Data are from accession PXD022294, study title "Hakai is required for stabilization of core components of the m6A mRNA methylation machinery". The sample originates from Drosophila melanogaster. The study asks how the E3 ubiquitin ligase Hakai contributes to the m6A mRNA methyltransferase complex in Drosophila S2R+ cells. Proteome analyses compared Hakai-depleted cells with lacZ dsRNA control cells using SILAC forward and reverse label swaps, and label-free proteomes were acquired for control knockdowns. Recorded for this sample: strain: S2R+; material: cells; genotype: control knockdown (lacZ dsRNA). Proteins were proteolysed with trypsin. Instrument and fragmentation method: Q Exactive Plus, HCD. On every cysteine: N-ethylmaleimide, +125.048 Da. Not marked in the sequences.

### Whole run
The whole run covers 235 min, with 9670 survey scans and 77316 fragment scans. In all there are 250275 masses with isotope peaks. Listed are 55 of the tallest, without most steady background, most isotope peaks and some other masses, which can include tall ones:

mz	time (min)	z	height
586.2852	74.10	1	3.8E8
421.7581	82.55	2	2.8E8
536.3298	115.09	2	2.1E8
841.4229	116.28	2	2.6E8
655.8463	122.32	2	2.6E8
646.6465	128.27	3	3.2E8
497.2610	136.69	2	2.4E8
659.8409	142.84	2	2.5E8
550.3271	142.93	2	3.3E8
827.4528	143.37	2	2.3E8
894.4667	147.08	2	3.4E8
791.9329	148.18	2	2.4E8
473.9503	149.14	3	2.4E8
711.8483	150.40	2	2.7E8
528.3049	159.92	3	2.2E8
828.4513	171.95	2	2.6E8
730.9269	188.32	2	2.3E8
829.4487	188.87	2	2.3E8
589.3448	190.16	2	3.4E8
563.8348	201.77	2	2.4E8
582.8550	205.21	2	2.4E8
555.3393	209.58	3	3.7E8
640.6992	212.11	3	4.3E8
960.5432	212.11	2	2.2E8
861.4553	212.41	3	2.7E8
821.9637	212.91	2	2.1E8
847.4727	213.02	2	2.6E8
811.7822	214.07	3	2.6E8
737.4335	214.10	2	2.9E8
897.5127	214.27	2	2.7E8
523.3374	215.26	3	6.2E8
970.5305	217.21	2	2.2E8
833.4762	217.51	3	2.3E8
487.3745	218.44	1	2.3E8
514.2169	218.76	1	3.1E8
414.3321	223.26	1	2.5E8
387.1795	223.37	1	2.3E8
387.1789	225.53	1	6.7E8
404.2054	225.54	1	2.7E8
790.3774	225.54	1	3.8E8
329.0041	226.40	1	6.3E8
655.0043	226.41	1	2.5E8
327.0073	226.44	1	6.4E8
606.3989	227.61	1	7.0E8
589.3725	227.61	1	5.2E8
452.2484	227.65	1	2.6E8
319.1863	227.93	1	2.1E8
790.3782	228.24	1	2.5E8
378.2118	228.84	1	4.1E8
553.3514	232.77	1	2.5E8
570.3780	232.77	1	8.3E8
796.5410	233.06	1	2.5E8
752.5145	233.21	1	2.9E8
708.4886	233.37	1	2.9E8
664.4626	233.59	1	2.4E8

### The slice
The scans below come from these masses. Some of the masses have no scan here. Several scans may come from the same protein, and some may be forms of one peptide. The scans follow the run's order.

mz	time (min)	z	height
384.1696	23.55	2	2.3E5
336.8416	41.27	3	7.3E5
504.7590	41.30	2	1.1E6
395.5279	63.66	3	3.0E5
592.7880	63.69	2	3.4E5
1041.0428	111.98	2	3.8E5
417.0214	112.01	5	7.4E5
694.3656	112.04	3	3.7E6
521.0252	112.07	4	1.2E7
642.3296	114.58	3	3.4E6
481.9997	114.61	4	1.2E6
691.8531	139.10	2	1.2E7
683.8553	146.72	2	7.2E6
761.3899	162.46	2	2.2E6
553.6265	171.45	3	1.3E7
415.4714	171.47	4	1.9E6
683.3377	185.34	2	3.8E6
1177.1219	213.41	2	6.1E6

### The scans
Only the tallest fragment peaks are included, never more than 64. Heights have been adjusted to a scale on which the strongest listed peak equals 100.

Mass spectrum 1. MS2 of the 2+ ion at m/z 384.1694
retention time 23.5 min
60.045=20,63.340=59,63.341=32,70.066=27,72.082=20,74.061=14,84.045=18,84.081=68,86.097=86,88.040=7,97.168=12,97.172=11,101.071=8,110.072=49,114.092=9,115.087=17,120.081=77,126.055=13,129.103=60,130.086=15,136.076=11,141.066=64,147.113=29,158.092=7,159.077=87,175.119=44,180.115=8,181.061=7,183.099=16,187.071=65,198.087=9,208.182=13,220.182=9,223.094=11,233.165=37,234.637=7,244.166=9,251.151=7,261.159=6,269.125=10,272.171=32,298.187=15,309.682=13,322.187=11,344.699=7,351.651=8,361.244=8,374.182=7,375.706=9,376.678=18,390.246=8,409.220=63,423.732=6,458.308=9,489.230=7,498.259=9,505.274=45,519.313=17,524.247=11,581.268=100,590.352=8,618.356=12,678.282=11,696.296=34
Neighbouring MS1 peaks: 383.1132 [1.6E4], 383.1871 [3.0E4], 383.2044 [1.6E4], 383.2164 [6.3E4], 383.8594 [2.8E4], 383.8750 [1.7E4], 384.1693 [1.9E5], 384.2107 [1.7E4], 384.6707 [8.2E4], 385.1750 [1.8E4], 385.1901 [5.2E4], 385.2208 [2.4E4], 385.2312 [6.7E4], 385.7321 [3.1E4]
Peak labels: 60.045 = S immonium | 88.040 = D immonium | 120.081 = F immonium | 158.092 = y1-NH3 | 159.077 = a2 | 175.119 = y1 | 187.071 = b2 | 322.187 = y2 | 409.220 = y3 | 524.247 = y4 | 581.268 = y5 | 678.282 = y6-H2O | 696.296 = y6
Peptide call: ADGDSFR
Estimated probability: 99%
From: Dynein heavy chain, cytoplasmic (Dhc64C, P37276)

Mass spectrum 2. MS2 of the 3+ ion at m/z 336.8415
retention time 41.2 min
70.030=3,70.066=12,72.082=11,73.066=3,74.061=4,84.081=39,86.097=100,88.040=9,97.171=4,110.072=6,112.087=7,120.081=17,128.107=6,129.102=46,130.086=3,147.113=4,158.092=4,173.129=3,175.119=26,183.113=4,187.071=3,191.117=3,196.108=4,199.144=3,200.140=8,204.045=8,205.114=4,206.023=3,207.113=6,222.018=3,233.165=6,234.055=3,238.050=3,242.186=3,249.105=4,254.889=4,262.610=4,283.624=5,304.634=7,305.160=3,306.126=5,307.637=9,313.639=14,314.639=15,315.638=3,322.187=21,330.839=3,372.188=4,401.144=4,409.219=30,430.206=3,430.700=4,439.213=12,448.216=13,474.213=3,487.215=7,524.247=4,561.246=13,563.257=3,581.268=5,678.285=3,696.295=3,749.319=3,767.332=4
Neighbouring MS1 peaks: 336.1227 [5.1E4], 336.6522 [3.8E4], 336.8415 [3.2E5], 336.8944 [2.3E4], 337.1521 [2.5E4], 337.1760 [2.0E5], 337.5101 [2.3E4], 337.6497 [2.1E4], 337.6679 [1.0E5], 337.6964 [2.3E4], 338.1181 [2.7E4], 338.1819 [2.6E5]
Against scan 1, this peptide measures about 241.18 Da heavier. Recurring here: scan 1's y1, y2, y3, y4, y5 and y6.
Peak labels: 84.081 = K-NH3 immonium | 86.097 = L/I immonium | 88.040 = D immonium | 112.087 = R-NH3 immonium | 120.081 = F immonium | 158.092 = y1-NH3 | 175.119 = y1 | 187.071 = int. AD | 196.108 = y3-H2O(2+) | 200.140 = int. KA | 205.114 = y3(2+) | 242.186 = b2 | 305.160 = y2-NH3 | 322.187 = y2 | 330.839 = parent-H2O(3+) | 372.188 = int. KADG | 409.219 = y3 | 439.213 = y8-H2O(2+) | 448.216 = y8(2+) | 524.247 = y4 | 563.257 = y5-H2O | 581.268 = y5 | 678.285 = y6-H2O | 696.295 = y6 | 749.319 = y7-H2O | 767.332 = y7
Peptide call: LKADGDSFR
Estimated probability: 99%
From: Dynein heavy chain, cytoplasmic (Dhc64C, P37276)

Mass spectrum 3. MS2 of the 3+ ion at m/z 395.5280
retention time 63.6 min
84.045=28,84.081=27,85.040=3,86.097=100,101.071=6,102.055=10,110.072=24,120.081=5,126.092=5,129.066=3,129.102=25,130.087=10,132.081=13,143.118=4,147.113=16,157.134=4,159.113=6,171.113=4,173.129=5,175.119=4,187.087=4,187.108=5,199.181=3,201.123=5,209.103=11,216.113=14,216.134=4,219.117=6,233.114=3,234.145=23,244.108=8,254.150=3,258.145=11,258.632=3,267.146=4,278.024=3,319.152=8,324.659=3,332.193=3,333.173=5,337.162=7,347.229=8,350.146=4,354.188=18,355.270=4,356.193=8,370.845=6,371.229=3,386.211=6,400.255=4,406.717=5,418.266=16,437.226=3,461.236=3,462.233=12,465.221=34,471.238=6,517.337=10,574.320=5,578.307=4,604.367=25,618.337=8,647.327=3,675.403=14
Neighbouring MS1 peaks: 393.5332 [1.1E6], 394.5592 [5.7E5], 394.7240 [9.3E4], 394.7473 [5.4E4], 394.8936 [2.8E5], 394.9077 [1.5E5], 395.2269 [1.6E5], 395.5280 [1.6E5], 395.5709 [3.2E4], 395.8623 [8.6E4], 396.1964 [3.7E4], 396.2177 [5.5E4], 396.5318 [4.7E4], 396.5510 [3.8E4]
Peak labels: 84.045 = E-H2O immonium | 84.081 = K-NH3 immonium | 86.097 = L/I immonium | 101.071 = Q immonium | 102.055 = E immonium | 110.072 = H immonium | 129.102 = y1-H2O | 130.087 = y1-NH3 | 147.113 = y1 | 216.113 = a2 | 244.108 = b2 | 258.145 = y2-NH3 | 332.193 = y3 | 356.193 = y6(2+) | 406.717 = y7(2+) | 461.236 = y4 | 462.233 = y8-H2O(2+) | 471.238 = y8(2+) | 574.320 = y5
Peptide call: GWETHIEGQK
Estimated probability: 99%
From: Dynein heavy chain, cytoplasmic (Dhc64C, P37276)

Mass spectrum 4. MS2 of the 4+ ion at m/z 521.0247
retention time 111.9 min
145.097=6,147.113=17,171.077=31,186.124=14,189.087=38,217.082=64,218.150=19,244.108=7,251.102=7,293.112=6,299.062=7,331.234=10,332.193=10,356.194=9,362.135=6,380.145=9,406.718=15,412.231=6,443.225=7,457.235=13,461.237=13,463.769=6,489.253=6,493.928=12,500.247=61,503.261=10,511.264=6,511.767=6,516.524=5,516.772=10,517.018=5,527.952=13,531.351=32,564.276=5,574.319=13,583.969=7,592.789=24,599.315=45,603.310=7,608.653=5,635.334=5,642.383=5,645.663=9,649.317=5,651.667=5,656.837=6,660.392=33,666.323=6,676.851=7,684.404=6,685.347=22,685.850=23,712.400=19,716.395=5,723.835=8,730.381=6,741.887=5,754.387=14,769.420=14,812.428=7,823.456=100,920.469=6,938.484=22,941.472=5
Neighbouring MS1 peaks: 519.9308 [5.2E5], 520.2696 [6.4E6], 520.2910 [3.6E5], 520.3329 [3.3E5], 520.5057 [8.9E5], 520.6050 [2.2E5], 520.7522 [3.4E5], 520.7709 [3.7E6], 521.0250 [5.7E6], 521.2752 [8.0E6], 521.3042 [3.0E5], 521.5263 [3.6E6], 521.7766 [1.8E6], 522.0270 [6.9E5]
Compared with scan 3, the neutral mass is about 896.51 Da heavier. The peaks in common include scan 3's y1, y3, y4, y5, y6(2+) and y7(2+).
Peak labels: 147.113 = y1 | 186.124 = int. GK | 244.108 = int. GW | 332.193 = y3 | 356.194 = y6(2+) | 406.718 = y7(2+) | 443.225 = y4-H2O | 457.235 = y12(3+) | 461.237 = y4 | 500.247 = b4 | 503.261 = b13(3+) | 516.524 = parent-H2O(4+) | 516.772 = parent-NH3(4+) | 517.018 = parent-NH3(4+) isotope | 527.952 = y14(3+) | 564.276 = y9(2+) | 574.319 = y5 | 583.969 = b15(3+) | 592.789 = y10(2+) | 599.315 = b5 | 635.334 = b11(2+) | 645.663 = b17(3+) | 656.837 = y11(2+) | 676.851 = b12-H2O(2+) | 684.404 = a6 | 685.347 = y12(2+) | 685.850 = y12(2+) isotope | 712.400 = b6 | 741.887 = y13(2+) | 754.387 = b13(2+) | 769.420 = b7 | 812.428 = y7 | 941.472 = y8
Peptide call: RVEDVLGKGWETHIEGQK
Estimated probability: 99%
From: Dynein heavy chain, cytoplasmic (Dhc64C, P37276)

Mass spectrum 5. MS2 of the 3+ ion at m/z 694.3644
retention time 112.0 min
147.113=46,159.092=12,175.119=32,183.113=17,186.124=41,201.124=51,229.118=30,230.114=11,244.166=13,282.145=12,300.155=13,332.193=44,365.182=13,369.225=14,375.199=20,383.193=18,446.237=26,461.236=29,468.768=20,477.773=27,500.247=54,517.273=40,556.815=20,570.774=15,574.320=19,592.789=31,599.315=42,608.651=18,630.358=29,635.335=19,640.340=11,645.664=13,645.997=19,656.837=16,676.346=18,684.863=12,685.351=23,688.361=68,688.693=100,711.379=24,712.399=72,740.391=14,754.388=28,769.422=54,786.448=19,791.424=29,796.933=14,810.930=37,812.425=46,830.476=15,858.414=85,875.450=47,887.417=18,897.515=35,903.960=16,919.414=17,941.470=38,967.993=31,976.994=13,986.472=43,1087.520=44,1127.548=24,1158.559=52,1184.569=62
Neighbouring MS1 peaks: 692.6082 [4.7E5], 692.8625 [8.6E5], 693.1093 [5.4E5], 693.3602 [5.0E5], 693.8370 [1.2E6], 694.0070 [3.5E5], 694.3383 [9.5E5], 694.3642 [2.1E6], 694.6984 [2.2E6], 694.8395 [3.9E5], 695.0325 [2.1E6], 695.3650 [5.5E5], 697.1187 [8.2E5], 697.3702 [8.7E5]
The same neutral mass as scan 4, in a different charge state and at about the same time. The peaks in common include scan 4's y3, y4, y5, y7, y8, y10(2+), y11(2+) and y12(2+).
Peak labels: 147.113 = y1 | 159.092 = W immonium | 186.124 = int. GK | 332.193 = y3 | 461.236 = y4 | 468.768 = b9-H2O(2+) | 477.773 = b9(2+) | 500.247 = b4 | 574.320 = y5 | 592.789 = y10(2+) | 599.315 = b5 | 635.335 = b11(2+) | 656.837 = y11(2+) | 676.346 = y12-H2O(2+) | 685.351 = y12(2+) | 688.361 = parent-H2O(3+) | 688.693 = parent-NH3(3+) | 711.379 = y6 | 712.399 = b6 | 754.388 = b13(2+) | 769.422 = b7 | 791.424 = y14(2+) | 810.930 = b14(2+) | 812.425 = y7 | 875.450 = b15(2+) | 897.515 = b8 | 903.960 = b16(2+) | 941.470 = y8 | 967.993 = b17(2+) | 1127.548 = y9 | 1184.569 = y10
Peptide call: RVEDVLGKGWETHIEGQK
Estimated probability: 99%
From: Dynein heavy chain, cytoplasmic (Dhc64C, P37276)
Probably co-isolated: EVATQCLAAAER/2 at m/z 693.84, with 175.119 = y1 | 229.118 = b2 | 300.155 = b3 | 375.199 = y3 | 446.237 = y4 | 517.273 = y5 | 630.358 = y6 | 858.414 = y7 | 986.472 = y8 | 1087.520 = y9 | 1158.559 = y10

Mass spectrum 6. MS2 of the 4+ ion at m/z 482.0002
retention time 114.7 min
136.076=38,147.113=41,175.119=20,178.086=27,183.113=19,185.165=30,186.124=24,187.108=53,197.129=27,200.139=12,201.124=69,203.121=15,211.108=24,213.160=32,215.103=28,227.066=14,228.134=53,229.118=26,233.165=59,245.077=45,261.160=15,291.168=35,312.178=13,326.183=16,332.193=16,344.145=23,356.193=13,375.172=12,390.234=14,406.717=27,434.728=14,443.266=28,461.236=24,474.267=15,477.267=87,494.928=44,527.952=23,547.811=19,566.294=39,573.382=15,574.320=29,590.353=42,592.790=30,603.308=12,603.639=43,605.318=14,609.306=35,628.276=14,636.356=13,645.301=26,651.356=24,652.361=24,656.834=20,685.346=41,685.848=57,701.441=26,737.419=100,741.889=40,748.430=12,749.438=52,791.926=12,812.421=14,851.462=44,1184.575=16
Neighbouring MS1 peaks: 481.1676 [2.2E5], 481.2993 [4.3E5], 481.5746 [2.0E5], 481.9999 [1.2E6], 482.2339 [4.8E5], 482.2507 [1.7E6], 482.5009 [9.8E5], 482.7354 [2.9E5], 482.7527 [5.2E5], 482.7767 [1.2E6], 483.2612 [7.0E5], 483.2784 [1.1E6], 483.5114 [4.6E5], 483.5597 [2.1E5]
Compared with scan 4, this peptide measures about 156.10 Da lighter. The peaks in common include scan 4's y6(2+), y7, y7(2+), y10(2+), y11(2+), y12(2+), y13(2+) and y14(3+). Moved by the same mass: that scan's b4 to 344.145 (b3 here).
Peak labels: 147.113 = y1 | 201.124 = a2 | 211.108 = b2-H2O | 229.118 = b2 | 332.193 = y3 | 344.145 = b3 | 356.193 = y6(2+) | 406.717 = y7(2+) | 461.236 = y4 | 494.928 = y13(3+) | 527.952 = y14(3+) | 566.294 = y15(3+) | 574.320 = y5 | 592.790 = y10(2+) | 609.306 = y16(3+) | 656.834 = y11(2+) | 685.346 = y12(2+) | 685.848 = y12(2+) isotope | 741.889 = y13(2+) | 812.421 = y7 | 1184.575 = y10
Peptide call: VEDVLGKGWETHIEGQK
Estimated probability: 99%
From: Dynein heavy chain, cytoplasmic (Dhc64C, P37276)

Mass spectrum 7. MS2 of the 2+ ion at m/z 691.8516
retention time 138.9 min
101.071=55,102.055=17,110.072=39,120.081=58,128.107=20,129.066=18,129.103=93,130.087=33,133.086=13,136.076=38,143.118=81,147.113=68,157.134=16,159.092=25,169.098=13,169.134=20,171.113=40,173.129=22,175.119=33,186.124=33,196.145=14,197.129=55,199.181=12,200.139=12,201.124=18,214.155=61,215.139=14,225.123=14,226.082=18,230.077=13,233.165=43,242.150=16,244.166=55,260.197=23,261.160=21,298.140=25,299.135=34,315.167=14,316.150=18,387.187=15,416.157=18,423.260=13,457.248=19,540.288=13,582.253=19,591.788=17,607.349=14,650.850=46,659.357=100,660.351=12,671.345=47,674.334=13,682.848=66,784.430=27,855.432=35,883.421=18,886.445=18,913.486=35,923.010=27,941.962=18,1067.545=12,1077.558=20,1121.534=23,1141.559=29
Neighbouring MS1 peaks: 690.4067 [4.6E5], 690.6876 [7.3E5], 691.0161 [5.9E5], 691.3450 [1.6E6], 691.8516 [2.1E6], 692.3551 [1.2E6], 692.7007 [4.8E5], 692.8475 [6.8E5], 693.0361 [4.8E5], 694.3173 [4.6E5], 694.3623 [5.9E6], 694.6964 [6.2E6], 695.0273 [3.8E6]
Peak labels: 101.071 = a1 | 129.103 = y1-H2O | 130.087 = y1-NH3 | 136.076 = Y immonium | 147.113 = y1 | 214.155 = a2 | 225.123 = b2-NH3 | 242.150 = b2 | 260.197 = y2 | 423.260 = y3 | 582.253 = b5-NH3 | 607.349 = y5-CH4SO | 671.345 = y5 | 682.848 = parent-H2O(2+) | 784.430 = y6 | 1077.558 = y9-CH4SO | 1141.559 = y9
Peptide call: QIDNQLTM(+15.99)YLK
Estimated probability: 99%
From: Dynein heavy chain, cytoplasmic (Dhc64C, P37276)

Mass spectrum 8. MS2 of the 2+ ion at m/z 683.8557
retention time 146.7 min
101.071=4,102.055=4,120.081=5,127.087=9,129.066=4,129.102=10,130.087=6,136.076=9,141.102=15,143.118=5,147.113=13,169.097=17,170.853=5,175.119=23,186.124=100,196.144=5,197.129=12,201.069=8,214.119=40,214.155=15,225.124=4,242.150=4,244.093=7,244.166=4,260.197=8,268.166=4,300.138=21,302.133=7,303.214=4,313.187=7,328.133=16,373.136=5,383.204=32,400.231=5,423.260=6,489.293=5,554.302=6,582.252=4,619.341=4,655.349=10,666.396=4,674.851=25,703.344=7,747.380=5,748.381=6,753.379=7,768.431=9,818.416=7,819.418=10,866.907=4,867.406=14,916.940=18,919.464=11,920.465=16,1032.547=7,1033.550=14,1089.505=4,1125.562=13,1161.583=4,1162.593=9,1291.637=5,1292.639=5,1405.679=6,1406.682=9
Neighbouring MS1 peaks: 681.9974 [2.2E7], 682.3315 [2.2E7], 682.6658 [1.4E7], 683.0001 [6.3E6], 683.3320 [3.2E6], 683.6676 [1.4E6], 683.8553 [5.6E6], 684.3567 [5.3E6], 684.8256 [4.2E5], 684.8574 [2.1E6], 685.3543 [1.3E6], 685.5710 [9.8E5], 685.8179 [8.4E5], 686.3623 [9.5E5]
Against scan 7, this peptide measures about 15.99 Da lighter. The peaks in common include that scan's b2, y1, y2 and y3. Shifted by that mass: that scan's y5 to 655.349, y6 to 768.431, y9 to 1125.562.
Peak labels: 101.071 = a1 | 129.102 = y1-H2O | 130.087 = y1-NH3 | 136.076 = Y immonium | 147.113 = y1 | 214.155 = a2 | 225.124 = b2-NH3 | 242.150 = b2 | 260.197 = y2 | 423.260 = y3 | 554.302 = y4 | 582.252 = b5-NH3 | 655.349 = y5 | 674.851 = parent-H2O(2+) | 768.431 = y6 | 1089.505 = b9-H2O | 1125.562 = y9
Peptide call: QIDNQLTMYLK
Estimated probability: 99%
From: Dynein heavy chain, cytoplasmic (Dhc64C, P37276)

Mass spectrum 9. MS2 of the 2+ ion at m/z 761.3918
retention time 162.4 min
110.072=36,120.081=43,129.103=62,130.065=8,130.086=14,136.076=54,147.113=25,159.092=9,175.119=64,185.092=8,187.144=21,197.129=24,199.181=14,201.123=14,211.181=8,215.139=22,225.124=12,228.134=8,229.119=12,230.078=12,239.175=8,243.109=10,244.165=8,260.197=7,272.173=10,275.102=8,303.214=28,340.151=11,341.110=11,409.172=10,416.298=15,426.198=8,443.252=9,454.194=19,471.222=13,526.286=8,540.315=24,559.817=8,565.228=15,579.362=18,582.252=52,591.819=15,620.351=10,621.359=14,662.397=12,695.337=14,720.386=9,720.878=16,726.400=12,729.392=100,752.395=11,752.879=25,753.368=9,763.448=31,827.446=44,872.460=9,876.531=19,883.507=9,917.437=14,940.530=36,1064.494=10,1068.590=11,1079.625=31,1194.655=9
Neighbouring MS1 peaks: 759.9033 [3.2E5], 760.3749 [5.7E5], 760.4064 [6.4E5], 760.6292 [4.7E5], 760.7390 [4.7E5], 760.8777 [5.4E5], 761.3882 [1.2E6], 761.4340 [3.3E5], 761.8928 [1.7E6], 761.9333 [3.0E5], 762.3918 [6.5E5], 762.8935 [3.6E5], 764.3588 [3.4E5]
Peak labels: 136.076 = Y immonium | 175.119 = y1 | 197.129 = a2 | 225.124 = b2 | 303.214 = y2 | 340.151 = b3 | 416.298 = y3 | 426.198 = a4 | 454.194 = b4 | 471.222 = int. IDNQ | 526.286 = y8-NH3(2+) | 559.817 = y9-CH4SO(2+) | 565.228 = b5-NH3 | 579.362 = y4 | 582.252 = b5 | 591.819 = y9(2+) | 662.397 = y5-CH4SO | 695.337 = b6 | 726.400 = y5 | 729.392 = parent-CH4SO(2+) | 752.879 = parent-NH3(2+) | 763.448 = y6-CH4SO | 827.446 = y6 | 876.531 = y7-CH4SO | 940.530 = y7 | 1068.590 = y8
Peptide call: (-17.03)-QIDNQLTM(+15.99)YLKR
Estimated probability: 99%
From: Dynein heavy chain, cytoplasmic (Dhc64C, P37276)
Probably co-isolated: ITLDPVENGPVVLR/2 at m/z 761.43, with 215.139 = b2 | 443.252 = b4 | 883.507 = y8 | 1079.625 = y10 | 1194.655 = y11

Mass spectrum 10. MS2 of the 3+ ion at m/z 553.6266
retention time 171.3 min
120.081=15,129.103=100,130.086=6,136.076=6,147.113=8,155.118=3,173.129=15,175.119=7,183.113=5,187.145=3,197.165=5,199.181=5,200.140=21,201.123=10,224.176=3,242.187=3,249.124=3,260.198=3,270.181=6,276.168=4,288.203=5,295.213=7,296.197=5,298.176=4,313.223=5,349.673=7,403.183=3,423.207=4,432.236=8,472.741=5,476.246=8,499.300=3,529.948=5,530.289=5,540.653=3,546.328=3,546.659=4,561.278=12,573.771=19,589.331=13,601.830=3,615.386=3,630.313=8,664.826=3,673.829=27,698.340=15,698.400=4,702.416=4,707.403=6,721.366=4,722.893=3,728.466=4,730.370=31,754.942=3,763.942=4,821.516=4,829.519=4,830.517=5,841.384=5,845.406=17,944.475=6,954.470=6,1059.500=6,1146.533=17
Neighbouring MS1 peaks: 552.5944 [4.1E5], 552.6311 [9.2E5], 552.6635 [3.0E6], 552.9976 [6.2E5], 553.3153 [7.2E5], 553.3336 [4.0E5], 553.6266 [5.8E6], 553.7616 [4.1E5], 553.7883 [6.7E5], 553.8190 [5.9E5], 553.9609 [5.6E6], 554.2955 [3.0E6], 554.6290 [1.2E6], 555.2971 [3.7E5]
Peak labels: 120.081 = F immonium | 173.129 = int. LS-CO | 175.119 = y1 | 183.113 = b2-NH3 | 200.140 = b2 | 201.123 = int. LS | 242.187 = int. KL | 295.213 = b3-H2O | 296.197 = b3-NH3 | 313.223 = b3 | 349.673 = y5(2+) | 403.183 = int. SISD | 423.207 = y6(2+) | 432.236 = y3 | 472.741 = y7(2+) | 529.948 = y13(3+) | 561.278 = y4 | 573.771 = y9(2+) | 630.313 = y10(2+) | 664.826 = y11-H2O(2+) | 673.829 = y11(2+) | 698.340 = y5 | 721.366 = y12-H2O(2+) | 730.370 = y12(2+) | 845.406 = y6 | 944.475 = y7 | 1059.500 = y8 | 1146.533 = y9
Peptide call: AKLSISDVFHEWAR
Estimated probability: 99%
From: Dynein heavy chain, cytoplasmic (Dhc64C, P37276)

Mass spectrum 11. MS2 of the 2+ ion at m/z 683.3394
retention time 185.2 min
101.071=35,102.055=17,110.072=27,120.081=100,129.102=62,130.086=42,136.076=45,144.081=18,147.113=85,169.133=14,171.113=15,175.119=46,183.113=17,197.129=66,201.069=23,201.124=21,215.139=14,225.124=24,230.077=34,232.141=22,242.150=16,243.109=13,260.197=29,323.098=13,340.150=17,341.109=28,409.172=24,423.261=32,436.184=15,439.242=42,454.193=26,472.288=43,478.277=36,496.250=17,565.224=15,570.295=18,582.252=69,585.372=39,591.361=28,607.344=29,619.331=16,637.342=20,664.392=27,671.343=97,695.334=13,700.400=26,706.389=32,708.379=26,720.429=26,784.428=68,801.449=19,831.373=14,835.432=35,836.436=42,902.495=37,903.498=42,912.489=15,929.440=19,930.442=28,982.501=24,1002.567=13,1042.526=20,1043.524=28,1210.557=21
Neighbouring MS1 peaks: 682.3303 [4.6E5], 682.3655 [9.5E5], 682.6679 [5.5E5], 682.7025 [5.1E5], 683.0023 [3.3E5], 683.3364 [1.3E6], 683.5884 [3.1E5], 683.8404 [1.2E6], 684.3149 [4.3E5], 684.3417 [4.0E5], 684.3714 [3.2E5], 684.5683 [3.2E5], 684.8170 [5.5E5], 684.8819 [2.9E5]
Compared with scan 7, this peptide measures about 17.02 Da lighter. Recurring here: scan 7's y1, y2, y3, y5 and y6. Shifted by that mass: scan 7's b2 to 225.124.
Peak labels: 101.071 = Q immonium | 129.102 = y1-H2O | 130.086 = y1-NH3 | 136.076 = Y immonium | 147.113 = y1 | 197.129 = a2 | 225.124 = b2 | 260.197 = y2 | 340.150 = b3 | 423.261 = y3 | 436.184 = b4-H2O | 454.193 = b4 | 565.224 = b5-NH3 | 570.295 = y4 | 582.252 = b5 | 607.344 = y5-CH4SO | 671.343 = y5 | 695.334 = b6 | 720.429 = y6-CH4SO | 784.428 = y6 | 912.489 = y7
Peptide call: (-17.03)-QIDNQLTM(+15.99)YLK
Estimated probability: 99%
From: Dynein heavy chain, cytoplasmic (Dhc64C, P37276)
Probably co-isolated: RNPAPTAQCFEDIFVGR/3 at m/z 682.67, with 175.119 = y1 | 232.141 = y2 | 439.242 = b4 | 478.277 = y4 | 591.361 = y5 | 637.342 = b6 | 706.389 = y6 | 708.379 = b7 | 835.432 = y7 | 836.436 = b8 | 982.501 = y8 | 1210.557 = y9

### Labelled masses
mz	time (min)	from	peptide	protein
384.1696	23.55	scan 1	ADGDSFR	Dhc64C
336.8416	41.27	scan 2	LKADGDSFR	Dhc64C
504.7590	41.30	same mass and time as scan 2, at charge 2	LKADGDSFR	Dhc64C
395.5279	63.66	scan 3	GWETHIEGQK	Dhc64C
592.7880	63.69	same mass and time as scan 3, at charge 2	GWETHIEGQK	Dhc64C
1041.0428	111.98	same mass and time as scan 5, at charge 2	RVEDVLGKGWETHIEGQK	Dhc64C
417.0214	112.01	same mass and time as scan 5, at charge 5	RVEDVLGKGWETHIEGQK	Dhc64C
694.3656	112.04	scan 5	RVEDVLGKGWETHIEGQK	Dhc64C
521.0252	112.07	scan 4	RVEDVLGKGWETHIEGQK	Dhc64C
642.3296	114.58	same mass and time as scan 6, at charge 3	VEDVLGKGWETHIEGQK	Dhc64C
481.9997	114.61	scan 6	VEDVLGKGWETHIEGQK	Dhc64C
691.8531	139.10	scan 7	QIDNQLTM(+15.99)YLK	Dhc64C
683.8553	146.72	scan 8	QIDNQLTMYLK	Dhc64C
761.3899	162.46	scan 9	(-17.03)-QIDNQLTM(+15.99)YLKR	Dhc64C
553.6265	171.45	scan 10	AKLSISDVFHEWAR	Dhc64C
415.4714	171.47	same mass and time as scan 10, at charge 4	AKLSISDVFHEWAR	Dhc64C
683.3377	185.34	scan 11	(-17.03)-QIDNQLTM(+15.99)YLK	Dhc64C
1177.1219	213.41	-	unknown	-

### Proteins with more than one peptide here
- Scans 1, 2, 3, 4, 5, 6, 7, 8, 9, 10 and 11: 8 peptides of Dynein heavy chain, cytoplasmic (Dhc64C, P37276). These scans cover residues 647-698 of its 4639 residues.